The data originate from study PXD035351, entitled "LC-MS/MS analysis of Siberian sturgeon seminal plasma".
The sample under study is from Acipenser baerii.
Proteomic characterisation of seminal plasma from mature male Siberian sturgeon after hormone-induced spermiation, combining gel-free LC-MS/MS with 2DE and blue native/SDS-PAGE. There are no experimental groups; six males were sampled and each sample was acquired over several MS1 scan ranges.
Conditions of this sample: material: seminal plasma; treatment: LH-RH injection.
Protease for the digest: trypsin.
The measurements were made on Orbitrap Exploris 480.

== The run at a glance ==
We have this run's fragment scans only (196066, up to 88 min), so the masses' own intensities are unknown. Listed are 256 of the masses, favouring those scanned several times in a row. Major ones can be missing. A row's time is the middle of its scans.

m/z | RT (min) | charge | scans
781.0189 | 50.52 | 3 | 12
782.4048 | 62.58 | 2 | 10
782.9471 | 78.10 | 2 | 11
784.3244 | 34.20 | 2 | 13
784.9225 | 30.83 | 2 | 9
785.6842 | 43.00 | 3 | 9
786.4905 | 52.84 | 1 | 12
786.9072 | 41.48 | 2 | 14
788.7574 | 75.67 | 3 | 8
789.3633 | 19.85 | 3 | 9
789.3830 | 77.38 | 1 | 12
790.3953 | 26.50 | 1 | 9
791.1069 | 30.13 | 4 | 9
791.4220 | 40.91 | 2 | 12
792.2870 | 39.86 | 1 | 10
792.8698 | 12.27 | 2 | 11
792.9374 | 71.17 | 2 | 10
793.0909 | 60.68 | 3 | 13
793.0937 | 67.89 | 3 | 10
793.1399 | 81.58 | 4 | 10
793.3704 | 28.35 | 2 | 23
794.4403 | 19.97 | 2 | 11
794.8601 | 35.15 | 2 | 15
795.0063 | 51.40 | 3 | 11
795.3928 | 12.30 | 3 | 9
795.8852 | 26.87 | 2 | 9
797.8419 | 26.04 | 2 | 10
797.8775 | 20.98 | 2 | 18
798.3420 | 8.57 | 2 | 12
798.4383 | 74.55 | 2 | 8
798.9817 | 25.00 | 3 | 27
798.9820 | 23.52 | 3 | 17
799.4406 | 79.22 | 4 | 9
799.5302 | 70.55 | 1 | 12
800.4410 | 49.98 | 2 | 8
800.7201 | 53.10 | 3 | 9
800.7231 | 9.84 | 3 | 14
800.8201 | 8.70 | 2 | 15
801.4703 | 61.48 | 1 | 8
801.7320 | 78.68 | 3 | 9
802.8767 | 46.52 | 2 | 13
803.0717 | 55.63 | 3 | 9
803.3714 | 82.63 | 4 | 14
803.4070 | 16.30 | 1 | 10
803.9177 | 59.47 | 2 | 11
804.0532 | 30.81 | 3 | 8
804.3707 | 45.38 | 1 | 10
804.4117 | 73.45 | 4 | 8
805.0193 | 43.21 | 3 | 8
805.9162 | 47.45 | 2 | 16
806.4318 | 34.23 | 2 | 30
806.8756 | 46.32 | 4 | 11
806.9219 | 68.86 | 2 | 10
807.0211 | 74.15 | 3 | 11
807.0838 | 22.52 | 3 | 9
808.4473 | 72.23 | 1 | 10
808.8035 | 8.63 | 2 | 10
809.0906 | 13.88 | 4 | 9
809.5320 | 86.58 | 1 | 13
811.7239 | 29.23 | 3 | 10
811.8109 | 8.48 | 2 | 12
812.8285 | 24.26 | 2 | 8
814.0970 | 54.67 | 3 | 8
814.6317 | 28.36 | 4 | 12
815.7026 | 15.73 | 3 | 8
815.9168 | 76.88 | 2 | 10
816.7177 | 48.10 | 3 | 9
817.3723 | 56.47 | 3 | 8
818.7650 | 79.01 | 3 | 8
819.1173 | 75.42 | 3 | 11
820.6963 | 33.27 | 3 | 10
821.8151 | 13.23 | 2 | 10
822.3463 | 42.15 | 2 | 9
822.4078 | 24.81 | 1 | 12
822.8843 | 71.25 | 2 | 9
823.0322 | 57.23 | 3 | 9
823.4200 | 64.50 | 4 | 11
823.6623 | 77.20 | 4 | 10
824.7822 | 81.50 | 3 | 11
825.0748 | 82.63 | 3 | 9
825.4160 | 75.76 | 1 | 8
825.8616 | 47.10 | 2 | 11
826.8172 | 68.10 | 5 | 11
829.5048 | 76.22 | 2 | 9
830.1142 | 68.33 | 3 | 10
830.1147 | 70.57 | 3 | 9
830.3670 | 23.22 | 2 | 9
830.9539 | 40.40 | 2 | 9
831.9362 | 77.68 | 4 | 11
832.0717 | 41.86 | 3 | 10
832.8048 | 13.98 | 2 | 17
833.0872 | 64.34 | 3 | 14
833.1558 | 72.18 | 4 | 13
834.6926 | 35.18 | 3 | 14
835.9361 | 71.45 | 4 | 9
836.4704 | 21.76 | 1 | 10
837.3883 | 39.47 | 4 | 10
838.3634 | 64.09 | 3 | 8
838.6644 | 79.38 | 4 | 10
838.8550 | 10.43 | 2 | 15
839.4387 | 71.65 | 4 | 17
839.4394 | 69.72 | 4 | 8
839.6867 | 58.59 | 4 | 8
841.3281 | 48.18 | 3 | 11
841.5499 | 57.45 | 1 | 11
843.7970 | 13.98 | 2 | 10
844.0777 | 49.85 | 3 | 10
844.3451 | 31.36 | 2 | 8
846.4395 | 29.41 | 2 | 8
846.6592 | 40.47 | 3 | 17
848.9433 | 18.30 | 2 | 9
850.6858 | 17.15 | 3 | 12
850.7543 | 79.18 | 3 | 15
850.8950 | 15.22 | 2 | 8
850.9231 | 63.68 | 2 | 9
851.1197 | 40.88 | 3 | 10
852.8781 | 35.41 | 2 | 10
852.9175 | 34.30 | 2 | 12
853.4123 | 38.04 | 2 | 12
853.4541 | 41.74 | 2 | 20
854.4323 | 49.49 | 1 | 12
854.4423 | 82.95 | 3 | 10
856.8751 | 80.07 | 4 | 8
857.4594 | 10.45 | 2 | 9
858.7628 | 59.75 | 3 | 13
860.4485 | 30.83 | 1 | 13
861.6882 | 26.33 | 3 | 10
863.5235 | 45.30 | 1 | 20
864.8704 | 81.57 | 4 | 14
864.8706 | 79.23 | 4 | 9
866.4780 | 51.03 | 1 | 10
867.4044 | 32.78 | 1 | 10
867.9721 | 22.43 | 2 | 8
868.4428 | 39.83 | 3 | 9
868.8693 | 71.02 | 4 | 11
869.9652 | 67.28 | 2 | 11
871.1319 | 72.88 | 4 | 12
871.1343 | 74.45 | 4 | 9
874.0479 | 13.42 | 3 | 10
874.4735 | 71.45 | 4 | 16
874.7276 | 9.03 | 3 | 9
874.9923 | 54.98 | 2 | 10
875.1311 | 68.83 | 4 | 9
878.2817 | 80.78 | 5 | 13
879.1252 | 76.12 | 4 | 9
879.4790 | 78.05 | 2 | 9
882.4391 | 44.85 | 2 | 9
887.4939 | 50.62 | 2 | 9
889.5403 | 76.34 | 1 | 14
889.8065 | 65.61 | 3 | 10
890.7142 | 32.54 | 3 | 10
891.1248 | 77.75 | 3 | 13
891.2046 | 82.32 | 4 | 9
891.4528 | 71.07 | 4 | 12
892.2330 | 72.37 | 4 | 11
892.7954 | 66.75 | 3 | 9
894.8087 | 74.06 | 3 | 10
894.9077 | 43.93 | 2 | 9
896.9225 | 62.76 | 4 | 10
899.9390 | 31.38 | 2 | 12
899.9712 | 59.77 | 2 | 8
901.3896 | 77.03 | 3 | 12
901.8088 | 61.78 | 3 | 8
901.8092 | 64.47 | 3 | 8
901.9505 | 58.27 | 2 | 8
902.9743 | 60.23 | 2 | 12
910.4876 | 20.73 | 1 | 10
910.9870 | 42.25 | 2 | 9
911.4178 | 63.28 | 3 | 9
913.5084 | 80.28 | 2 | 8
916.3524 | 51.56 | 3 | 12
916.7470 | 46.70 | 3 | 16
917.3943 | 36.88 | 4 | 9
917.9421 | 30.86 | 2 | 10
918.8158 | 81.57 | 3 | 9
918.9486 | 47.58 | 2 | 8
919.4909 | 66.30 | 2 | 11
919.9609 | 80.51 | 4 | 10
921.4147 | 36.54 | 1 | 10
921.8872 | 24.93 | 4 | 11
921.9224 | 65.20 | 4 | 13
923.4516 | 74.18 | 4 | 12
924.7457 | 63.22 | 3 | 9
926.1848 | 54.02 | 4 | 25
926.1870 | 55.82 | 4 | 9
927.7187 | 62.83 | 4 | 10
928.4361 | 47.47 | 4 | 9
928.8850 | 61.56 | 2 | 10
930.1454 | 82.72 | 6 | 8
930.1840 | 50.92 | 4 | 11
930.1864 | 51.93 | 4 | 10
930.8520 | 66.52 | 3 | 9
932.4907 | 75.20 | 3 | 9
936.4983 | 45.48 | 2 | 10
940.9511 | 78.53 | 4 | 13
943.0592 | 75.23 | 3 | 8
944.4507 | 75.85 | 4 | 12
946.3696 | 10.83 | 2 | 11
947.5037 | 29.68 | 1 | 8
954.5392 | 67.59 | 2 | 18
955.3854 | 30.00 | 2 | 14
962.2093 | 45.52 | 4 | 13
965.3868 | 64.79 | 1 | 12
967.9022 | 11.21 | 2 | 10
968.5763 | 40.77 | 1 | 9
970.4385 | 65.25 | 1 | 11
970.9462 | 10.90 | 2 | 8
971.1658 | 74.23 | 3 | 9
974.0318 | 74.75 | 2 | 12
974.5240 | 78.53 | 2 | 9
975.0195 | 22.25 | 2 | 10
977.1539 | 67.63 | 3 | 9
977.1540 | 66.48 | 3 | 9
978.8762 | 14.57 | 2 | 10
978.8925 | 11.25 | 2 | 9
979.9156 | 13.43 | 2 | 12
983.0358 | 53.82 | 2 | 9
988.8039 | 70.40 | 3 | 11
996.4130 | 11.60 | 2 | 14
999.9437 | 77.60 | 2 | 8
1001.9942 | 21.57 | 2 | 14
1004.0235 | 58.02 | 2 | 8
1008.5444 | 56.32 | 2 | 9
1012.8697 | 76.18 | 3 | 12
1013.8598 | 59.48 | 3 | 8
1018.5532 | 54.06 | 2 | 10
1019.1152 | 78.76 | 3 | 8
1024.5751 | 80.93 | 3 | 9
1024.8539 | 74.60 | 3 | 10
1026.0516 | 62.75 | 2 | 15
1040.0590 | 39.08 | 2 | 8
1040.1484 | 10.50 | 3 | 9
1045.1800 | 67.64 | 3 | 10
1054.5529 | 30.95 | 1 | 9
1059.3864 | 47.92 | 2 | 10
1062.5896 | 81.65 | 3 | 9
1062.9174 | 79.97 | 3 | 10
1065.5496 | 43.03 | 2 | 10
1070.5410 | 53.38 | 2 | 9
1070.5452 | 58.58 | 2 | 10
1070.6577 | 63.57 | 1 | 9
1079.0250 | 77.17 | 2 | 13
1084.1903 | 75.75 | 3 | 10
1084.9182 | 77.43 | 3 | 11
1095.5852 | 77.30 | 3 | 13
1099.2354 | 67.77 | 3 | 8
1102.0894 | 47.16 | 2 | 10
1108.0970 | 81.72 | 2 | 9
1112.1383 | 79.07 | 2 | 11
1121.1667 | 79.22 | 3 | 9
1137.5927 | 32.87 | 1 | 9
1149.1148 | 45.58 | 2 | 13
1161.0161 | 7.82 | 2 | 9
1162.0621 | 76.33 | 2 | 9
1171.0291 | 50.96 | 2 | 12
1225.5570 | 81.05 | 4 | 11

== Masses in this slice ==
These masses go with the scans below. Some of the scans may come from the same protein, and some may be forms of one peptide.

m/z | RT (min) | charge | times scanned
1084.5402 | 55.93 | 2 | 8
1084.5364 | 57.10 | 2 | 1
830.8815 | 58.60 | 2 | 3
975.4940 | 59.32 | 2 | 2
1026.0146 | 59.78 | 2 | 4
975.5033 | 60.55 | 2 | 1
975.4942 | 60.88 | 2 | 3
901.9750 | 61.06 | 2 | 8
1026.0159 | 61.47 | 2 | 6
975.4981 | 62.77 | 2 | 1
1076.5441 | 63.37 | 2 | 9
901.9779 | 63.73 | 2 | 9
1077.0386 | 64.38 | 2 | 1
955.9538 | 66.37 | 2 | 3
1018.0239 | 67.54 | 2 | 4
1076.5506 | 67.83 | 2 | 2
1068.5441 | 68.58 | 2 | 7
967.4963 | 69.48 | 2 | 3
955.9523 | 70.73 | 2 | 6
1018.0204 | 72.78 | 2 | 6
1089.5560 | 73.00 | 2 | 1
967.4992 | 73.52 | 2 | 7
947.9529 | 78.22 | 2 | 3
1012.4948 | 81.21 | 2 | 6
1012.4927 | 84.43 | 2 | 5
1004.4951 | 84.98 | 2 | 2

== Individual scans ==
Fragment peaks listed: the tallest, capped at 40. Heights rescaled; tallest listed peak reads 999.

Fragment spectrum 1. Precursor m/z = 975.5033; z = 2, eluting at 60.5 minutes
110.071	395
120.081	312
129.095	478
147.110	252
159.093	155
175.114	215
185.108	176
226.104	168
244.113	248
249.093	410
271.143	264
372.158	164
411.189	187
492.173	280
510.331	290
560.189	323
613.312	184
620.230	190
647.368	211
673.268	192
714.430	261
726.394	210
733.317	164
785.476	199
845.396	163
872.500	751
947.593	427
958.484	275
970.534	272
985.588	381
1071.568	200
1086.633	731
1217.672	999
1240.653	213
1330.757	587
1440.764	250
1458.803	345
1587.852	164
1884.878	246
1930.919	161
Fragment ions:
110.071 → imm. H
120.081 → imm. F
249.093 → b2+
492.173 → b4+
510.331 → y4+
620.230 → b5+
714.430 → y6+
733.317 → b6+
785.476 → y7+
872.500 → y8+
985.588 → y9+
1086.633 → y10+
1217.672 → y11+
1330.757 → y12+
1458.803 → y13+
1587.852 → y14+
Matches:
1) M[Oxidation]TNEQLMTISAGFHLLK | confident, 99%
Source protein: Serum albumin 2 (EOD39_11471, A0A662YVA5, Acipenser ruthenus)

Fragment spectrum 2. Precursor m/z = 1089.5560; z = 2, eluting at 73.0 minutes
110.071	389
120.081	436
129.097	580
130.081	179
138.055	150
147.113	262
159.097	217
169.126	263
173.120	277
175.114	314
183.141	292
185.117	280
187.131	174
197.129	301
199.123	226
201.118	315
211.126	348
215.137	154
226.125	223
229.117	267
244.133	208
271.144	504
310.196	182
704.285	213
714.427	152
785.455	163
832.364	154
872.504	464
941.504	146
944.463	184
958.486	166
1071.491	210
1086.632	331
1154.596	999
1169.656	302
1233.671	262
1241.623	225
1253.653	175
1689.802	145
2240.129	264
Against scan 1, the neutral mass is about 228.11 Da heavier. Shared peaks include scan 1's y6+, y8+ and y10+.
Fragment ions:
110.071 → imm. H
120.081 → imm. F
147.113 → y1+
229.117 → b2+
704.285 → b6+
714.427 → y6+
785.455 → y7+
832.364 → b7+
872.504 → y8+
1086.632 → y10+
1233.671 → y11+
Matches:
1) [Delta:H(2)C(2)]-TTMTNEQLM[Oxidation]TISAGFHLLK | probable, 85%
Source protein: Serum albumin 2 (EOD39_11471, A0A662YVA5, Acipenser ruthenus)

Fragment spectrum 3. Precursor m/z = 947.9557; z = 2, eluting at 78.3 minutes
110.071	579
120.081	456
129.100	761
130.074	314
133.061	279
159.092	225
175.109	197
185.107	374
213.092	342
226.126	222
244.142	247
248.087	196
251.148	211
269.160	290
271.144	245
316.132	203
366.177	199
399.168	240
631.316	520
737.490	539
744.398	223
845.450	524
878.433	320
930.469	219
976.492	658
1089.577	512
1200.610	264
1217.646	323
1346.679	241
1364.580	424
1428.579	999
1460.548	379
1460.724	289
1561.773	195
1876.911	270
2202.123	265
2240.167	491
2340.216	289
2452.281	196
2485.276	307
Fragment ions:
110.071 → imm. H
120.081 → imm. F
175.109 → a2+
251.148 → y2-H2O+
269.160 → y2+
316.132 → b3-H2O+
631.316 → y6+
744.398 → y7+
845.450 → y8+
976.492 → y9+
1089.577 → y10+
1200.610 → y11-NH3+
1217.646 → y11+
1346.679 → y12+
1460.724 → y13+
1561.773 → y14+
Matches:
1) TTMTNEQLMTISAGFHL | confident, 99%
Source protein: Serum albumin 2 (EOD39_11471, A0A662YVA5, Acipenser ruthenus)

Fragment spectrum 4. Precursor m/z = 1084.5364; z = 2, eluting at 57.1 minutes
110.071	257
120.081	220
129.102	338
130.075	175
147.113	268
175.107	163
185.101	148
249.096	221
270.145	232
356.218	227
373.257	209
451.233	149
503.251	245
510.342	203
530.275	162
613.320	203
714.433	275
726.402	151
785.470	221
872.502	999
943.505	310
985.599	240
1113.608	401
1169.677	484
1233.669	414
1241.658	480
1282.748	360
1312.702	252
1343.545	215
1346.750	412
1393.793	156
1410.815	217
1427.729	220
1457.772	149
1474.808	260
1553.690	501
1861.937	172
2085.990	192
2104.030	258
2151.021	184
Relative to scan 2, the neutral mass is about 10.04 Da lighter. The peaks in common include that scan's y1+, y6+, y7+, y8+ and y11+.
Fragment ions:
110.071 → imm. H
120.081 → imm. F
129.102 → y1-H2O+
147.113 → y1+
175.107 → a2+
510.342 → y4+
714.433 → y6+
785.470 → y7+
872.502 → y8+
1169.677 → y11-CH4SO+
1233.669 → y11+
1282.748 → y12-CH4SO+
1346.750 → y12+
1410.815 → y13-CH4SO+
1474.808 → y13+
Matches:
1) TTM[Oxidation]TNEQLM[Oxidation]TISAGFHLLK | confident, 99%
Source protein: Serum albumin 2 (EOD39_11471, A0A662YVA5, Acipenser ruthenus)

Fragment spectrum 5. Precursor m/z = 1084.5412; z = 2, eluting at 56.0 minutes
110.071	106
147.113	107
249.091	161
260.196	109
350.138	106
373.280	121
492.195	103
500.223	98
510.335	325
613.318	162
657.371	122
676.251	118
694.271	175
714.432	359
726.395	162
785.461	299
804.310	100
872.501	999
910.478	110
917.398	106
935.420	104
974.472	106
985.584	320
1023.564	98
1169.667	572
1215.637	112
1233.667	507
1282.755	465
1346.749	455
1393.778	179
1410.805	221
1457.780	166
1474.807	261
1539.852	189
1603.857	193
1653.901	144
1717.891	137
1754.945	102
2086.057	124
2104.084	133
The same precursor as scan 4. Recurring here: that scan's y1+, y4+, y6+, y7+, y8+, y11+, y12+ and y13+.
Fragment ions:
110.071 → imm. H
147.113 → y1+
249.091 → TM[Oxidation] internal
260.196 → y2+
350.138 → b3+
373.280 → y3+
510.335 → y4+
694.271 → b6+
714.432 → y6+
785.461 → y7+
804.310 → b7-H2O+
872.501 → y8+
917.398 → b8-H2O+
935.420 → b8+
985.584 → y9+
1169.667 → y11-CH4SO+
1233.667 → y11+
1282.755 → y12-CH4SO+
1346.749 → y12+
1410.805 → y13-CH4SO+
1457.780 → y13-NH3+
1474.807 → y13+
1539.852 → y14-CH4SO+
1603.857 → y14+
1653.901 → y15-CH4SO+
1717.891 → y15+
1754.945 → y16-CH4SO+
Matches:
1) TTM[Oxidation]TNEQLM[Oxidation]TISAGFHLLK | confident, 98%
Source protein: Serum albumin 2 (EOD39_11471, A0A662YVA5, Acipenser ruthenus)

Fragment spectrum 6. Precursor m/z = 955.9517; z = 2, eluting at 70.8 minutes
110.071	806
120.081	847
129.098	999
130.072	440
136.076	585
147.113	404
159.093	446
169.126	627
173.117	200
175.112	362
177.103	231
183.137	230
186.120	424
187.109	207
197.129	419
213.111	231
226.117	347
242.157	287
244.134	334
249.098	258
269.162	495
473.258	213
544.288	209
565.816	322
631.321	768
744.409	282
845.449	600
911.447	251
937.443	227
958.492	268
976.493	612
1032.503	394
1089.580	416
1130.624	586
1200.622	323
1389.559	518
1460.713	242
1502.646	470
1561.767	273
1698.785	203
Against scan 3, this peptide measures about 15.99 Da heavier. Shared peaks include that scan's y2+, y6+, y7+, y8+, y9+, y10+, y13+ and y14+.
Fragment ions:
110.071 → imm. H
120.081 → imm. F
269.162 → y2+
473.258 → y4+
544.288 → y5+
631.321 → y6+
744.409 → y7+
845.449 → y8+
958.492 → y9-H2O+
976.493 → y9+
1089.580 → y10+
1200.622 → y11-NH3+
1460.713 → y13+
1561.767 → y14+
Matches:
1) TTM[Oxidation]TNEQLMTISAGFHL | confident, 99%
Source protein: Serum albumin 2 (EOD39_11471, A0A662YVA5, Acipenser ruthenus)

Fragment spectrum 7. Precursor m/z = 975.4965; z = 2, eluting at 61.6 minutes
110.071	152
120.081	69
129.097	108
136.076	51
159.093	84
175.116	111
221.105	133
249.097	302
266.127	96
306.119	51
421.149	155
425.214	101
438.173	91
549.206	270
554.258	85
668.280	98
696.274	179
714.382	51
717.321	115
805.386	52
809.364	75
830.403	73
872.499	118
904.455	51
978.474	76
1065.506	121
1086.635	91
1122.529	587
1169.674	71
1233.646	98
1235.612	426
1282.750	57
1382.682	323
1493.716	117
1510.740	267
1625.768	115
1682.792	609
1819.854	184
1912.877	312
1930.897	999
Against scan 5, the neutral mass is about 218.09 Da lighter. The peaks in common include that scan's y8+ and y11+. Shifted by that mass: that scan's b8+ to 717.321 (b6+ here).
Fragment ions:
110.071 → imm. H
120.081 → imm. F
717.321 → b6+
872.499 → y8+
1086.635 → y10+
1169.674 → y11-CH4SO+
1233.646 → y11+
1282.750 → y12-CH4SO+
Matches:
1) MTNEQLM[Oxidation]TISAGFHLLK | possible, 60%
Source protein: Serum albumin 2 (EOD39_11471, A0A662YVA5, Acipenser ruthenus), if the peptide is right

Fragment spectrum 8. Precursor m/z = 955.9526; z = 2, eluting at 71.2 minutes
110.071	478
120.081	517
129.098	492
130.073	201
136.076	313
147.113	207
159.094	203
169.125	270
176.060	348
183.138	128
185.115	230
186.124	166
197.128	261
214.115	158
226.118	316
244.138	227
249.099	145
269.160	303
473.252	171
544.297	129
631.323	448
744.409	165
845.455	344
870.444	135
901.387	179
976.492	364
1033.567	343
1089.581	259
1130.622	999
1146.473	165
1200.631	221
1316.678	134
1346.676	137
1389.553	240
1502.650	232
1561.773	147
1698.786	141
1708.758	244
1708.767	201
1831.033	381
Same precursor as scan 6 and at about the same time. The peaks in common include that scan's y4+, y5+, y6+, y7+, y8+, y9+, y10+ and y14+.
Fragment ions:
110.071 → imm. H
120.081 → imm. F
269.160 → y2+
473.252 → y4+
544.297 → y5+
631.323 → y6+
744.409 → y7+
845.455 → y8+
976.492 → y9+
1089.581 → y10+
1200.631 → y11-NH3+
1346.676 → y12+
1561.773 → y14+
Matches:
1) TTM[Oxidation]TNEQLMTISAGFHL | confident, 99%
Source protein: Serum albumin 2 (EOD39_11471, A0A662YVA5, Acipenser ruthenus)

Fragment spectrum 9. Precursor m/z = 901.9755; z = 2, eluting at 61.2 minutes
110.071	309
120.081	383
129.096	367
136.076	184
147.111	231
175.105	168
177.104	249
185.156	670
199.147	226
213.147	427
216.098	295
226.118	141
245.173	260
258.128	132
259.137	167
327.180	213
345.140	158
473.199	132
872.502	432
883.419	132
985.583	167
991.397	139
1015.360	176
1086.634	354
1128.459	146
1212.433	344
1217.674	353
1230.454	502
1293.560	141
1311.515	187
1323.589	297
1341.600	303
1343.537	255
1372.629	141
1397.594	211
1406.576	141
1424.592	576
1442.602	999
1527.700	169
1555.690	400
Relative to scan 1, the neutral mass is about 147.06 Da lighter. Shared peaks include scan 1's y8+, y9+, y10+ and y11+.
Fragment ions:
110.071 → imm. H
120.081 → imm. F
147.111 → y1+
216.098 → b2+
345.140 → b3+
473.199 → b4+
872.502 → y8+
985.583 → y9+
1086.634 → y10+
1217.674 → y11+
Matches:
1) TNEQLMTISAGFHLLK | confident, 99%
Source protein: Serum albumin 2 (EOD39_11471, A0A662YVA5, Acipenser ruthenus)

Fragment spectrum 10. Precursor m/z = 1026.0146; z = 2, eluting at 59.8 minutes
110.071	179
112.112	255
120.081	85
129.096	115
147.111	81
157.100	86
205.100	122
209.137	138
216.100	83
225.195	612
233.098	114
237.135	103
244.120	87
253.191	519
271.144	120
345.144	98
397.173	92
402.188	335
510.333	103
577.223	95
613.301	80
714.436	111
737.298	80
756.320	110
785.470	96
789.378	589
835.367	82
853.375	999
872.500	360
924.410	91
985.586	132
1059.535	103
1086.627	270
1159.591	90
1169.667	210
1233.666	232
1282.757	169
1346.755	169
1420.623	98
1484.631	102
Relative to scan 1, the neutral mass is about 101.02 Da heavier. Recurring here: scan 1's y4+, y6+, y7+, y8+, y9+ and y10+.
Fragment ions:
110.071 → imm. H
120.081 → imm. F
147.111 → y1+
205.100 → a2+
216.100 → SAG internal
233.098 → b2+
510.333 → y4+
577.223 → b5+
714.436 → y6+
785.470 → y7+
872.500 → y8+
985.586 → y9+
1086.627 → y10+
1169.667 → y11-CH4SO+
1233.666 → y11+
1282.757 → y12-CH4SO+
1346.755 → y12+
Matches:
1) TMTNEQLM[Oxidation]TISAGFHLLK | confident, 99%
Source protein: Serum albumin 2 (EOD39_11471, A0A662YVA5, Acipenser ruthenus)

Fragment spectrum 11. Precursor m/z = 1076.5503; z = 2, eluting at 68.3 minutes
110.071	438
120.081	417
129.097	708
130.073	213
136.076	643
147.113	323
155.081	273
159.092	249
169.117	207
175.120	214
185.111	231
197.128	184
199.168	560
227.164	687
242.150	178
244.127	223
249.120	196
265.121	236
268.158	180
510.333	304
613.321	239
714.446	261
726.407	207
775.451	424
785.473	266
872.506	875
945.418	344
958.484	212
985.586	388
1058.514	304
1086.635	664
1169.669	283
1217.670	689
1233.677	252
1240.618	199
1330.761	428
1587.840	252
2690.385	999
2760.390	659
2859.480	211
Compared with scan 4, the neutral mass is about 15.97 Da lighter. Recurring here: that scan's y1+, y4+, y7+ and y8+. Shifted by that mass: that scan's y11+ to 1217.670, y12+ to 1330.761.
Fragment ions:
110.071 → imm. H
120.081 → imm. F
147.113 → y1+
510.333 → y4+
785.473 → y7+
872.506 → y8+
985.586 → y9+
1086.635 → y10+
1217.670 → y11+
1330.761 → y12+
1587.840 → y14+
Matches:
1) TTM[Oxidation]TNEQLMTISAGFHLLK | probable, 90%
Source protein: Serum albumin 2 (EOD39_11471, A0A662YVA5, Acipenser ruthenus)

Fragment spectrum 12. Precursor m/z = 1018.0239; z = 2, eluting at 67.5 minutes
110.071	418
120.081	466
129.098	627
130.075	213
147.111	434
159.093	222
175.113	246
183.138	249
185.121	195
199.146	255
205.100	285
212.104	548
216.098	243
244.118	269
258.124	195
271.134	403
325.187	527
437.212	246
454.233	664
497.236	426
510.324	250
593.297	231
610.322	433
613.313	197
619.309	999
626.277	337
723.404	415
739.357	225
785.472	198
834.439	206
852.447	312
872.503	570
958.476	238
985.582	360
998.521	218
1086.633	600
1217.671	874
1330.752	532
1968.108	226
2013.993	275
Compared with scan 10, the neutral mass is about 15.98 Da lighter. Shared peaks include that scan's y1+, y7+, y8+, y9+ and y10+. Moved by the same mass: scan 10's y11+ to 1217.671, y12+ to 1330.752.
Fragment ions:
110.071 → imm. H
120.081 → imm. F
147.111 → y1+
205.100 → a2+
216.098 → SAG internal
785.472 → y7+
872.503 → y8+
958.476 → y17-H2O++
985.582 → y9+
1086.633 → y10+
1217.671 → y11+
1330.752 → y12+
Matches:
1) TMTNEQLMTISAGFHLLK | probable, 90%
Source protein: Serum albumin 2 (EOD39_11471, A0A662YVA5, Acipenser ruthenus)

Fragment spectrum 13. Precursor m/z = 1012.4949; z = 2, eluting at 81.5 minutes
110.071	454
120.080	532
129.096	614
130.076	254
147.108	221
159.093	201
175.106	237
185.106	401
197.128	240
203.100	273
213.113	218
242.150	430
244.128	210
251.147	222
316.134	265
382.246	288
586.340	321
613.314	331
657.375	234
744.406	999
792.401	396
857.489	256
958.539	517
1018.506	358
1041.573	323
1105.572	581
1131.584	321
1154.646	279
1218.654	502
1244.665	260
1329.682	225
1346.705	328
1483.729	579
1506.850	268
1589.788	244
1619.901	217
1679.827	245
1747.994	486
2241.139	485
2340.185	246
Relative to scan 8, this peptide measures about 113.08 Da heavier. Shifted by that mass: that scan's y2+ to 382.246 (y3+ here), y4+ to 586.340 (y5+ here), y5+ to 657.375 (y6+ here), y6+ to 744.406 (y7+ here), y7+ to 857.489 (y8+ here).
Fragment ions:
110.071 → imm. H
120.080 → imm. F
175.106 → a2+
203.100 → b2+
242.150 → QL internal
316.134 → b3-H2O+
382.246 → y3+
586.340 → y5+
657.375 → y6+
744.406 → y7+
857.489 → y8+
958.539 → y9+
1041.573 → y10-CH4SO+
1105.572 → y10+
1218.654 → y11+
1329.682 → y12-NH3+
1346.705 → y12+
1589.788 → y14+
Matches:
1) TTMTNEQLM[Oxidation]TISAGFHLL | confident, 99%
Source protein: Serum albumin 2 (EOD39_11471, A0A662YVA5, Acipenser ruthenus)

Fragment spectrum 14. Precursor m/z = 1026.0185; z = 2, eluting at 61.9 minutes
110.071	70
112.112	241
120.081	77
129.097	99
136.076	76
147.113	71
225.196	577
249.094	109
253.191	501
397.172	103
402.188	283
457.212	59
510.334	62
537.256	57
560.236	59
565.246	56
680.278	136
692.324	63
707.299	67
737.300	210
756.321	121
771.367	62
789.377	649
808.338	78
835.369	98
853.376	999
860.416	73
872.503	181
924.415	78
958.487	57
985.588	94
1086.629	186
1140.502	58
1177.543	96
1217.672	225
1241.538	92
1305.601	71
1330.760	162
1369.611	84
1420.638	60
The same precursor as scan 10, but 2 min later. A modification may sit on another residue here, which would move the fragments between the two sites. Recurring here: scan 10's y1+, y4+, y8+, y9+ and y10+.
Fragment ions:
110.071 → imm. H
120.081 → imm. F
147.113 → y1+
249.094 → b2+
510.334 → y4+
872.503 → y8+
985.588 → y9+
1086.629 → y10+
1217.672 → y11+
1330.760 → y12+
Matches:
1) TM[Oxidation]TNEQLMTISAGFHLLK | probable, 90%
Source protein: Serum albumin 2 (EOD39_11471, A0A662YVA5, Acipenser ruthenus)

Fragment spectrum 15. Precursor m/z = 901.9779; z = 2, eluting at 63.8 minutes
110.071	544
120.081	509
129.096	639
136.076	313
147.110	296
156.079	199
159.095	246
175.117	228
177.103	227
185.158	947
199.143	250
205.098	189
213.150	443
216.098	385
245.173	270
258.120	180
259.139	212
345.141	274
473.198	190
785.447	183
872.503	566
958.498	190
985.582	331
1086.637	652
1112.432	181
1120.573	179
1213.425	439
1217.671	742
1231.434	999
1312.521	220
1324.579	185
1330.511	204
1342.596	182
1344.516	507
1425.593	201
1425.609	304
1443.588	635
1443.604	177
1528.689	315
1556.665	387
The same precursor as scan 9, but 3 min later. Shared peaks include that scan's b2+, b3+, b4+, y1+, y8+, y9+, y10+ and y11+.
Fragment ions:
110.071 → imm. H
120.081 → imm. F
147.110 → y1+
216.098 → b2+
345.141 → b3+
473.198 → b4+
872.503 → y8+
985.582 → y9+
1086.637 → y10+
1217.671 → y11+
Matches:
1) TNEQLMTISAGFHLLK | confident, 99%
Source protein: Serum albumin 2 (EOD39_11471, A0A662YVA5, Acipenser ruthenus)

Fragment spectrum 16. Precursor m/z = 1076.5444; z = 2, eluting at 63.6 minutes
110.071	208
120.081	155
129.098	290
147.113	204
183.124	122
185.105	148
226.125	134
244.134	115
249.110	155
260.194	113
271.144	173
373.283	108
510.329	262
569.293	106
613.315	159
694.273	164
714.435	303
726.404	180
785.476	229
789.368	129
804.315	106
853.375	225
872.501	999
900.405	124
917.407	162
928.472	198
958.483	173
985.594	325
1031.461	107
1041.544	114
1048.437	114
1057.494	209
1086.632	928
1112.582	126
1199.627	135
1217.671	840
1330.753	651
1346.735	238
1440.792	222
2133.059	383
Same precursor as scan 11, but 5 min earlier. Recurring here: that scan's y1+, y7+, y8+, y9+, y10+, y11+ and y12+.
Fragment ions:
110.071 → imm. H
120.081 → imm. F
147.113 → y1+
260.194 → y2+
373.283 → y3+
694.273 → b6+
714.435 → y6+
785.476 → y7+
804.315 → b7-H2O+
872.501 → y8+
917.407 → b8-H2O+
985.594 → y9+
1048.437 → b9-H2O+
1086.632 → y10+
1217.671 → y11+
1330.753 → y12+
1440.792 → y13-H2O+
Matches:
1) TTM[Oxidation]TNEQLMTISAGFHLLK | confident, 99%
Source protein: Serum albumin 2 (EOD39_11471, A0A662YVA5, Acipenser ruthenus)

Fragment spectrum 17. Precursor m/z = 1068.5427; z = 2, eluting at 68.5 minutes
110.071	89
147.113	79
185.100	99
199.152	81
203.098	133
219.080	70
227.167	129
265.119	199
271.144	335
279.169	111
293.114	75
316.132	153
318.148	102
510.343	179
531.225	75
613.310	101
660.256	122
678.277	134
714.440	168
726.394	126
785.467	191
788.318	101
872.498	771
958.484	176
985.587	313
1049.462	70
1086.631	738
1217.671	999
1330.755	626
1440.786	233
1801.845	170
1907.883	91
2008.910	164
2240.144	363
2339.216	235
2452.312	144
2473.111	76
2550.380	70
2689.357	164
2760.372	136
Relative to scan 16, the neutral mass is about 16.00 Da lighter. Shared peaks include that scan's y1+, y7+, y8+, y9+, y10+, y11+ and y12+. Moved by the same mass: that scan's b6+ to 678.277.
Fragment ions:
110.071 → imm. H
147.113 → y1+
316.132 → b3-H2O+
510.343 → y4+
531.225 → b5-H2O+
678.277 → b6+
785.467 → y7+
788.318 → b7-H2O+
872.498 → y8+
958.484 → y17-H2O++
985.587 → y9+
1086.631 → y10+
1217.671 → y11+
1330.755 → y12+
Matches:
1) TTMTNEQLMTISAGFHLLK | confident, 99%
Source protein: Serum albumin 2 (EOD39_11471, A0A662YVA5, Acipenser ruthenus)

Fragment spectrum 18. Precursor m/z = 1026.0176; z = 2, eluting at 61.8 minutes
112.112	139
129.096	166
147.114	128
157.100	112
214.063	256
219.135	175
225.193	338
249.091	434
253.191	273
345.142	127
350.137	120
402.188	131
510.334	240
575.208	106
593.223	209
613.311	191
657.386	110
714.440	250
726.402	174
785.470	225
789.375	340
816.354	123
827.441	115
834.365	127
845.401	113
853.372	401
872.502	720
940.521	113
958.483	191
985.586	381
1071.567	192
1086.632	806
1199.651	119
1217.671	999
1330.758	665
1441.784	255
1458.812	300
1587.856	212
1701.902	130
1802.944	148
The same precursor as scan 14 and at about the same time. Shared peaks include scan 14's b2+, y1+, y4+, y8+, y9+, y10+, y11+ and y12+.
Fragment ions:
147.114 → y1+
249.091 → b2+
345.142 → TNE internal
350.137 → b3+
510.334 → y4+
575.208 → b5-H2O+
593.223 → b5+
714.440 → y6+
785.470 → y7+
816.354 → b7-H2O+
834.365 → b7+
872.502 → y8+
985.586 → y9+
1086.632 → y10+
1199.651 → y11-H2O+
1217.671 → y11+
1330.758 → y12+
1441.784 → y13-NH3+
1458.812 → y13+
1587.856 → y14+
1701.902 → y15+
1802.944 → y16+
Matches:
1) TM[Oxidation]TNEQLMTISAGFHLLK | confident, 99%
Source protein: Serum albumin 2 (EOD39_11471, A0A662YVA5, Acipenser ruthenus)

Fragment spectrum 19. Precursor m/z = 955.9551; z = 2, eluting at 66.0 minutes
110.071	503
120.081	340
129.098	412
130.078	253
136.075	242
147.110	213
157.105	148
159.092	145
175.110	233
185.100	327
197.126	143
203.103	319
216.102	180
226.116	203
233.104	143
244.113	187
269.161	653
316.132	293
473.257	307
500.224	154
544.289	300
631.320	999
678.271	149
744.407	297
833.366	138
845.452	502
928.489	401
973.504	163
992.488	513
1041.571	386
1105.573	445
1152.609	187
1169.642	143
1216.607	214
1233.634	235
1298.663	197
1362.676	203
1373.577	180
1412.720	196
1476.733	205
Same precursor as scan 8, but 5 min earlier. A modification may sit on another residue here, which would move the fragments between the two sites. The peaks in common include scan 8's y2+, y5+, y6+, y7+ and y8+.
Fragment ions:
110.071 → imm. H
120.081 → imm. F
175.110 → a2+
203.103 → b2+
269.161 → y2+
316.132 → b3-H2O+
544.289 → y5+
631.320 → y6+
678.271 → b6+
744.407 → y7+
845.452 → y8+
928.489 → y9-CH4SO+
992.488 → y9+
1041.571 → y10-CH4SO+
1105.573 → y10+
1216.607 → y11-NH3+
1233.634 → y11+
1362.676 → y12+
1412.720 → y13-CH4SO+
Matches:
1) TTMTNEQLM[Oxidation]TISAGFHL | confident, 99%
Source protein: Serum albumin 2 (EOD39_11471, A0A662YVA5, Acipenser ruthenus)

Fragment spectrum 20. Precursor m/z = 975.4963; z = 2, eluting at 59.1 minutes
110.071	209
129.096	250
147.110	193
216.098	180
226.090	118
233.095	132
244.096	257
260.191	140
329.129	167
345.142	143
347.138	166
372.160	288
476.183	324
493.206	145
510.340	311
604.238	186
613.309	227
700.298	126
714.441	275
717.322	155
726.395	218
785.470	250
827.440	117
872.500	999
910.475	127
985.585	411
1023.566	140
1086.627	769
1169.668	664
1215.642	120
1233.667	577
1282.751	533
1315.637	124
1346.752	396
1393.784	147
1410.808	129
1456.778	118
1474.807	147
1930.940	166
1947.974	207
Same precursor as scan 1. A modification may sit on another residue here, which would move the fragments between the two sites. Recurring here: that scan's y4+, y7+, y8+, y9+ and y10+.
Fragment ions:
110.071 → imm. H
147.110 → y1+
216.098 → TN internal
233.095 → b2+
329.129 → b3-H2O+
345.142 → TNE internal
347.138 → b3+
476.183 → b4+
510.340 → y4+
604.238 → b5+
700.298 → b6-NH3+
717.322 → b6+
785.470 → y7+
872.500 → y8+
985.585 → y9+
1086.627 → y10+
1169.668 → y11-CH4SO+
1215.642 → y11-H2O+
1233.667 → y11+
1282.751 → y12-CH4SO+
1346.752 → y12+
1410.808 → y13-CH4SO+
1474.807 → y13+
Matches:
1) MTNEQLM[Oxidation]TISAGFHLLK | confident, 99%
Source protein: Serum albumin 2 (EOD39_11471, A0A662YVA5, Acipenser ruthenus)

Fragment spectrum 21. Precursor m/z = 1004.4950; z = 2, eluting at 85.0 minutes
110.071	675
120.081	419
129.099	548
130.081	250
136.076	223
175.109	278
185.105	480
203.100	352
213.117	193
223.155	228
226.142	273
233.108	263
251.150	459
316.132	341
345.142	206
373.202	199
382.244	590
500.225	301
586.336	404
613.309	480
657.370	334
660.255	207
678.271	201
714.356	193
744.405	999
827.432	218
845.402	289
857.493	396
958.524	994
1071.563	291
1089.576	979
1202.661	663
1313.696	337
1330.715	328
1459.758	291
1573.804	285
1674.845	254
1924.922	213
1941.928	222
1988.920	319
Against scan 13, this peptide measures about 16.00 Da lighter. Recurring here: scan 13's b2+, y3+, y5+, y6+, y7+, y8+ and y9+. Shifted by that mass: scan 13's y10+ to 1089.576, y11+ to 1202.661, y12+ to 1330.715, y14+ to 1573.804.
Fragment ions:
110.071 → imm. H
120.081 → imm. F
175.109 → a2+
203.100 → b2+
223.155 → HL-CO internal
251.150 → HL internal
316.132 → b3-H2O+
345.142 → TNE internal
382.244 → y3+
586.336 → y5+
657.370 → y6+
660.255 → b6-H2O+
678.271 → b6+
744.405 → y7+
857.493 → y8+
958.524 → y9+
1071.563 → y10-H2O+
1089.576 → y10+
1202.661 → y11+
1313.696 → y12-NH3+
1330.715 → y12+
1459.758 → y13+
1573.804 → y14+
1674.845 → y15+
Matches:
1) TTMTNEQLMTISAGFHLL | confident, 99%
Source protein: Serum albumin 2 (EOD39_11471, A0A662YVA5, Acipenser ruthenus)

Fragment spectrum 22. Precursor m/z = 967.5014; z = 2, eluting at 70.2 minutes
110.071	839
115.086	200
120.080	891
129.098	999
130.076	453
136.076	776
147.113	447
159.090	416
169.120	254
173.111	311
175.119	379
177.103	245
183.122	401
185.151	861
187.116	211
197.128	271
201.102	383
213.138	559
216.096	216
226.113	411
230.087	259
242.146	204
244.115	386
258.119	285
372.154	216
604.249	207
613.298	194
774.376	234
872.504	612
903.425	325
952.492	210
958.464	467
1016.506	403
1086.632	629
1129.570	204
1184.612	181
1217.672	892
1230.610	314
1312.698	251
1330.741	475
Relative to scan 20, this peptide measures about 15.99 Da lighter. Recurring here: scan 20's b5+, y1+, y8+ and y10+. Moved by the same mass: scan 20's y11+ to 1217.672, y12+ to 1330.741.
Fragment ions:
110.071 → imm. H
120.080 → imm. F
147.113 → y1+
216.096 → SAG internal
372.154 → NEQ internal
604.249 → b5+
872.504 → y8+
1086.632 → y10+
1217.672 → y11+
1330.741 → y12+
Matches:
1) MTNEQLMTISAGFHLLK | likely, 80%
Source protein: Serum albumin 2 (EOD39_11471, A0A662YVA5, Acipenser ruthenus), if the peptide is right

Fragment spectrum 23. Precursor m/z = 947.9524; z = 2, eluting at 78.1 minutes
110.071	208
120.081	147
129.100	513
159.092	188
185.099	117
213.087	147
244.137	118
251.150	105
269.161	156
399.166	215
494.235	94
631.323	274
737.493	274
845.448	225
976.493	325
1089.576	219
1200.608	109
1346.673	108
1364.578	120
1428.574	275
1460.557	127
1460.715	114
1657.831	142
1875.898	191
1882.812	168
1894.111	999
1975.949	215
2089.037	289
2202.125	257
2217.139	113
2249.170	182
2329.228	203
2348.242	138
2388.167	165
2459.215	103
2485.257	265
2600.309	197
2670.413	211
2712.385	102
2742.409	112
The same precursor as scan 3 and at about the same time. The peaks in common include scan 3's y2+, y6+, y8+, y9+, y10+, y12+ and y13+.
Fragment ions:
110.071 → imm. H
120.081 → imm. F
251.150 → y2-H2O+
269.161 → y2+
631.323 → y6+
845.448 → y8+
976.493 → y9+
1089.576 → y10+
1200.608 → y11-NH3+
1346.673 → y12+
1460.715 → y13+
Matches:
1) TTMTNEQLMTISAGFHL | probable, 90%
Source protein: Serum albumin 2 (EOD39_11471, A0A662YVA5, Acipenser ruthenus)

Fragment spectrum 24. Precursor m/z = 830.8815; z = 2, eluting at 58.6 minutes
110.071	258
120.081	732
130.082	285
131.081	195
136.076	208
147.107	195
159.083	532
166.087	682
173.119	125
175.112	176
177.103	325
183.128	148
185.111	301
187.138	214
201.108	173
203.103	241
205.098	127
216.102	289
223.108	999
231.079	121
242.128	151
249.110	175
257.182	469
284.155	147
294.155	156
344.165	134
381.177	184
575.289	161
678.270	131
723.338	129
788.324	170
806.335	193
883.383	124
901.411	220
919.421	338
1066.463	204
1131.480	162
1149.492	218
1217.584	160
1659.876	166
Against scan 13, the neutral mass is about 363.23 Da lighter. Recurring here: that scan's b2+. Moved by the same mass: scan 13's y5+ to 223.108 (y2+ here), y7+ to 381.177 (y4+ here).
Fragment ions:
120.081 → imm. F
166.087 → y1+
203.103 → b2+
205.098 → y2-H2O+
223.108 → y2+
381.177 → y4+
788.324 → b7-H2O+
806.335 → b7+
901.411 → b8-H2O+
919.421 → b8+
1066.463 → b9+
1149.492 → b10-H2O+
Matches:
1) TTMTNEQLM[Oxidation]TISAGF | confident, 99%
Source protein: Serum albumin 2 (EOD39_11471, A0A662YVA5, Acipenser ruthenus)

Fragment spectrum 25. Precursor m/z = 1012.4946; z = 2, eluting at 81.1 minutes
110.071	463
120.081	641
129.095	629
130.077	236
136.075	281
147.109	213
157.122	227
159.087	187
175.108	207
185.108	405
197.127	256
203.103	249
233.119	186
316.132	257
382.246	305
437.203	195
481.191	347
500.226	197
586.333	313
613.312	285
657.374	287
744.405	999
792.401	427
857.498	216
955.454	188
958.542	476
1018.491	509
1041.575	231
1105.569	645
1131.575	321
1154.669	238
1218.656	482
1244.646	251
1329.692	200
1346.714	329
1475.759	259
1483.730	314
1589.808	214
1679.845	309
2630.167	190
The same precursor as scan 13 and at about the same time. Recurring here: scan 13's y6+, y7+, y8+, y9+, y10+, y11+, y12+ and y14+.
Fragment ions:
110.071 → imm. H
120.081 → imm. F
175.108 → a2+
203.103 → b2+
316.132 → b3-H2O+
382.246 → y3+
586.333 → y5+
657.374 → y6+
744.405 → y7+
857.498 → y8+
958.542 → y9+
1041.575 → y10-CH4SO+
1105.569 → y10+
1218.656 → y11+
1329.692 → y12-NH3+
1346.714 → y12+
1475.759 → y13+
1589.808 → y14+
Matches:
1) TTMTNEQLM[Oxidation]TISAGFHLL | confident, 99%
Source protein: Serum albumin 2 (EOD39_11471, A0A662YVA5, Acipenser ruthenus)

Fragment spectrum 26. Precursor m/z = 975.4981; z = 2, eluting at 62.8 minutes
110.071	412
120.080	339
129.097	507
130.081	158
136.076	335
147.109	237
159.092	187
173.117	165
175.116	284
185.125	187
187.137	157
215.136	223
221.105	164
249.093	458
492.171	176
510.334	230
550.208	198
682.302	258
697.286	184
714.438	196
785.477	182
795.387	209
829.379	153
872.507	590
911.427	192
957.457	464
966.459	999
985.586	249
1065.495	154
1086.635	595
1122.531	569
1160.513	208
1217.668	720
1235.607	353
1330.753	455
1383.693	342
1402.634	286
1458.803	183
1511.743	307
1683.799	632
The same precursor as scan 20, but 4 min later. A modification may sit on another residue here, which would move the fragments between the two sites. The peaks in common include that scan's y4+, y7+, y8+, y9+ and y10+.
Fragment ions:
110.071 → imm. H
120.080 → imm. F
249.093 → b2+
492.171 → b4+
510.334 → y4+
714.438 → y6+
785.477 → y7+
872.507 → y8+
985.586 → y9+
1086.635 → y10+
1217.668 → y11+
1330.753 → y12+
1458.803 → y13+
Matches:
1) M[Oxidation]TNEQLMTISAGFHLLK | confident, 99%
Source protein: Serum albumin 2 (EOD39_11471, A0A662YVA5, Acipenser ruthenus)

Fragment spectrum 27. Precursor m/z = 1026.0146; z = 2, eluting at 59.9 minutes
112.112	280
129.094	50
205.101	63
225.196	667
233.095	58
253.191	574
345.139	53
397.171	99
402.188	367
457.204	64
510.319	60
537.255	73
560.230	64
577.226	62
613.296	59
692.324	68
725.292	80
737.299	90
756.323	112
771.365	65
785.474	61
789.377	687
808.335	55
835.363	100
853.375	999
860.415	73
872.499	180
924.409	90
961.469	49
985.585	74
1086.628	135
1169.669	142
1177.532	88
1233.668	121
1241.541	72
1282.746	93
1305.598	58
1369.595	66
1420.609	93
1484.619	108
The same precursor as scan 10 and at about the same time. Recurring here: scan 10's b2+, b5+, y7+, y8+, y9+, y10+ and y11+.
Fragment ions:
205.101 → a2+
233.095 → b2+
577.226 → b5+
785.474 → y7+
872.499 → y8+
985.585 → y9+
1086.628 → y10+
1169.669 → y11-CH4SO+
1233.668 → y11+
1282.746 → y12-CH4SO+
Matches:
1) TMTNEQLM[Oxidation]TISAGFHLLK | probable, 90%
Source protein: Serum albumin 2 (EOD39_11471, A0A662YVA5, Acipenser ruthenus)

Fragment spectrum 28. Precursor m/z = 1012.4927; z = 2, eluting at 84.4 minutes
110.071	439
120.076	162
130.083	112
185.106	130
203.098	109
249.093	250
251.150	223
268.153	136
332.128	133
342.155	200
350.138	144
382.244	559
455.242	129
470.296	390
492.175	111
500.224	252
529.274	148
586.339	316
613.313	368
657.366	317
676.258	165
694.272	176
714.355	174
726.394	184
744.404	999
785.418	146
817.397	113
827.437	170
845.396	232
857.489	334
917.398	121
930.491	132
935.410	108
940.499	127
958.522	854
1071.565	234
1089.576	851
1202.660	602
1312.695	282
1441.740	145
The same precursor as scan 25, but 3 min later. A modification may sit on another residue here, which would move the fragments between the two sites. The peaks in common include scan 25's y3+, y5+, y6+, y7+ and y8+.
Fragment ions:
110.071 → imm. H
251.150 → HL internal
332.128 → b3-H2O+
342.155 → GFH internal
350.138 → b3+
382.244 → y3+
455.242 → GFHL internal
492.175 → M[Oxidation]TNE internal
586.339 → y5+
657.366 → y6+
676.258 → b6-H2O+
694.272 → b6+
726.394 → y7-H2O+
744.404 → y7+
857.489 → y8+
917.398 → b8-H2O+
935.410 → b8+
1071.565 → y10-H2O+
1089.576 → y10+
1202.660 → y11+
1441.740 → y13-H2O+
Matches:
1) TTM[Oxidation]TNEQLMTISAGFHLL | confident, 99%
Source protein: Serum albumin 2 (EOD39_11471, A0A662YVA5, Acipenser ruthenus)

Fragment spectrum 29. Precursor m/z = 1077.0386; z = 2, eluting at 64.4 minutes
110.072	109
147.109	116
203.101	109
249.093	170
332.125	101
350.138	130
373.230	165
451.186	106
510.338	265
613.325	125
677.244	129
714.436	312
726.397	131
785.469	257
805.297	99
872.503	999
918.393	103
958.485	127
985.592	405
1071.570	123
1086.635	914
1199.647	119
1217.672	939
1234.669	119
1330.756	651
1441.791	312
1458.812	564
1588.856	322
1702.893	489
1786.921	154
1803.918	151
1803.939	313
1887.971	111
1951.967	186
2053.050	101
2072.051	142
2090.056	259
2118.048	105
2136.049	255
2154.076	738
Relative to scan 11, this peptide measures about 0.98 Da heavier. Shared peaks include scan 11's y4+, y7+, y8+, y9+, y10+, y11+ and y12+.
Fragment ions:
110.072 → imm. H
203.101 → b2+
249.093 → TM[Oxidation] internal
332.125 → b3-H2O+
350.138 → b3+
451.186 → b4+
510.338 → y4+
677.244 → b6-H2O+
714.436 → y6+
785.469 → y7+
805.297 → b7-H2O+
872.503 → y8+
918.393 → b8-H2O+
985.592 → y9+
1086.635 → y10+
1199.647 → y11-H2O+
1217.672 → y11+
1330.756 → y12+
1441.791 → y13-NH3+
1458.812 → y13+
1702.893 → y15+
1786.921 → y16-NH3+
1803.939 → y16+
Matches:
1) TTM[Oxidation]TN[Deamidated]EQLMTISAGFHLLK | possible, 60%
2) TTM[Oxidation]TNEQ[Deamidated]LMTISAGFHLLK | unlikely, 20%
The site of the modification is ambiguous.
Source protein: Serum albumin 2 (EOD39_11471, A0A662YVA5, Acipenser ruthenus), if the peptide is right

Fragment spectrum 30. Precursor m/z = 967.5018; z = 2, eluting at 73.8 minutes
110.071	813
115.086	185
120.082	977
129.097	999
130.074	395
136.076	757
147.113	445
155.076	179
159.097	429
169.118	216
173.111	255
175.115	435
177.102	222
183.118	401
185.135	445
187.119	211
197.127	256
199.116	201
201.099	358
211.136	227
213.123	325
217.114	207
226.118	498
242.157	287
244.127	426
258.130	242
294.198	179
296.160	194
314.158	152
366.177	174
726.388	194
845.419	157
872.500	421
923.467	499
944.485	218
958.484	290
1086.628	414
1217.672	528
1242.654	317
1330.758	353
Relative to scan 20, the neutral mass is about 15.99 Da lighter. Shared peaks include that scan's y1+, y8+ and y10+. Shifted by that mass: scan 20's y11+ to 1217.672, y12+ to 1330.758.
Fragment ions:
110.071 → imm. H
120.082 → imm. F
147.113 → y1+
872.500 → y8+
1086.628 → y10+
1217.672 → y11+
1330.758 → y12+
Matches:
1) MTNEQLMTISAGFHLLK | probable, 85%
Source protein: Serum albumin 2 (EOD39_11471, A0A662YVA5, Acipenser ruthenus)

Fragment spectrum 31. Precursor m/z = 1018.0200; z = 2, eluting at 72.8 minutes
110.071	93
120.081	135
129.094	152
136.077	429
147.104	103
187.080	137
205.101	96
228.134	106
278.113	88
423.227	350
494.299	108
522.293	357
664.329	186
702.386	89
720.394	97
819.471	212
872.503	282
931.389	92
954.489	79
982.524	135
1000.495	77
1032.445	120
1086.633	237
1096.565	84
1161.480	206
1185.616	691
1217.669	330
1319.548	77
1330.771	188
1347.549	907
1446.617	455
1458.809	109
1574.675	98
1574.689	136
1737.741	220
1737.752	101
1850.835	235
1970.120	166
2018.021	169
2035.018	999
The same precursor as scan 12, but 5 min later. Recurring here: scan 12's y8+, y10+, y11+ and y12+.
Fragment ions:
110.071 → imm. H
120.081 → imm. F
205.101 → a2+
872.503 → y8+
931.389 → b8-H2O+
1032.445 → b9-H2O+
1086.633 → y10+
1217.669 → y11+
1330.771 → y12+
1458.809 → y13+
Matches:
1) TMTNEQLMTISAGFHLLK | probable, 90%
Source protein: Serum albumin 2 (EOD39_11471, A0A662YVA5, Acipenser ruthenus)

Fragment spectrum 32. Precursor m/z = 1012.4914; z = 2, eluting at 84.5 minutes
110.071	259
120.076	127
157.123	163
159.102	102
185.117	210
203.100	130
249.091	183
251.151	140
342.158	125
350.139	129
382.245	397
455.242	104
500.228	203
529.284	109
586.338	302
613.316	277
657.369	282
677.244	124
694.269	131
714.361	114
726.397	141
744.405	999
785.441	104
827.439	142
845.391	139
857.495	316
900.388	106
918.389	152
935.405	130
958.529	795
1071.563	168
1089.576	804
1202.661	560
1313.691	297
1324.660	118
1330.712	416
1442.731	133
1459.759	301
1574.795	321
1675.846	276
Same precursor as scan 28 and at about the same time. The peaks in common include that scan's b8+, y3+, y5+, y6+, y7+, y8+, y10+ and y11+.
Fragment ions:
110.071 → imm. H
203.100 → b2+
249.091 → TM[Oxidation] internal
251.151 → HL internal
342.158 → GFH internal
350.139 → b3+
382.245 → y3+
455.242 → GFHL internal
586.338 → y5+
657.369 → y6+
677.244 → b6-NH3+
694.269 → b6+
726.397 → y7-H2O+
744.405 → y7+
857.495 → y8+
918.389 → b8-NH3+
935.405 → b8+
958.529 → y9+
1071.563 → y10-H2O+
1089.576 → y10+
1202.661 → y11+
1313.691 → y12-NH3+
1330.712 → y12+
1442.731 → y13-NH3+
1459.759 → y13+
Matches:
1) TTM[Oxidation]TNEQLMTISAGFHLL | confident, 99%
Source protein: Serum albumin 2 (EOD39_11471, A0A662YVA5, Acipenser ruthenus)

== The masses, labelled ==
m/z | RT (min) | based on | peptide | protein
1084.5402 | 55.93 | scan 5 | TTM[Oxidation]TNEQLM[Oxidation]TISAGFHLLK | Serum albumin 2 (A0A662YVA5)
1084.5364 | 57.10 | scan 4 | TTM[Oxidation]TNEQLM[Oxidation]TISAGFHLLK | Serum albumin 2 (A0A662YVA5)
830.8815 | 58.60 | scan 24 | TTMTNEQLM[Oxidation]TISAGF | Serum albumin 2 (A0A662YVA5)
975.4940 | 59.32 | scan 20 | MTNEQLM[Oxidation]TISAGFHLLK | Serum albumin 2 (A0A662YVA5)
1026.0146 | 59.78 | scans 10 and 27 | TMTNEQLM[Oxidation]TISAGFHLLK | Serum albumin 2 (A0A662YVA5)
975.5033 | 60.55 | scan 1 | M[Oxidation]TNEQLMTISAGFHLLK | Serum albumin 2 (A0A662YVA5)
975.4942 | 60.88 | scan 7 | MTNEQLM[Oxidation]TISAGFHLLK (uncertain) | Serum albumin 2 (A0A662YVA5), if the peptide is right
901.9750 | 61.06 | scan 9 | TNEQLMTISAGFHLLK | Serum albumin 2 (A0A662YVA5)
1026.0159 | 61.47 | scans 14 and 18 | TM[Oxidation]TNEQLMTISAGFHLLK | Serum albumin 2 (A0A662YVA5)
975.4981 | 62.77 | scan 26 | M[Oxidation]TNEQLMTISAGFHLLK | Serum albumin 2 (A0A662YVA5)
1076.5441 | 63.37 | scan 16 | TTM[Oxidation]TNEQLMTISAGFHLLK | Serum albumin 2 (A0A662YVA5)
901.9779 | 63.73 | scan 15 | TNEQLMTISAGFHLLK | Serum albumin 2 (A0A662YVA5)
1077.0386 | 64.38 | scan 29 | TTM[Oxidation]TN[Deamidated]EQLMTISAGFHLLK (uncertain) | Serum albumin 2 (A0A662YVA5), if the peptide is right
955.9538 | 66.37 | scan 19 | TTMTNEQLM[Oxidation]TISAGFHL | Serum albumin 2 (A0A662YVA5)
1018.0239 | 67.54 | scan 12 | TMTNEQLMTISAGFHLLK | Serum albumin 2 (A0A662YVA5)
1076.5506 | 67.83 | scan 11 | TTM[Oxidation]TNEQLMTISAGFHLLK | Serum albumin 2 (A0A662YVA5)
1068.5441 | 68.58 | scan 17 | TTMTNEQLMTISAGFHLLK | Serum albumin 2 (A0A662YVA5)
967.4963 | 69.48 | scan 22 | MTNEQLMTISAGFHLLK (uncertain) | Serum albumin 2 (A0A662YVA5), if the peptide is right
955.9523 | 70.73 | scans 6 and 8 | TTM[Oxidation]TNEQLMTISAGFHL | Serum albumin 2 (A0A662YVA5)
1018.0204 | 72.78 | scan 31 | TMTNEQLMTISAGFHLLK | Serum albumin 2 (A0A662YVA5)
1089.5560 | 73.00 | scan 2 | [Delta:H(2)C(2)]-TTMTNEQLM[Oxidation]TISAGFHLLK | Serum albumin 2 (A0A662YVA5)
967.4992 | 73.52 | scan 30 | MTNEQLMTISAGFHLLK | Serum albumin 2 (A0A662YVA5)
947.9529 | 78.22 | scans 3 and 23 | TTMTNEQLMTISAGFHL | Serum albumin 2 (A0A662YVA5)
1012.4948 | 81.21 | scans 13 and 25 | TTMTNEQLM[Oxidation]TISAGFHLL | Serum albumin 2 (A0A662YVA5)
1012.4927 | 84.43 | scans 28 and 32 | TTM[Oxidation]TNEQLMTISAGFHLL | Serum albumin 2 (A0A662YVA5)
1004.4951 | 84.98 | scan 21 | TTMTNEQLMTISAGFHLL | Serum albumin 2 (A0A662YVA5)

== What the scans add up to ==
- Scans 1, 2, 3, 4, 5, 6, 8, 9, 10, 11, 12, 13, 14, 15, 16, 17, 18, 19, 20, 21, 23, 24, 25, 26, 27, 28, 30, 31 and 32: 7 peptides of Serum albumin 2 (EOD39_11471, A0A662YVA5, Acipenser ruthenus). These scans cover residues 601-619 of its 690 residues. Scans 7, 22 and 29 may belong here too.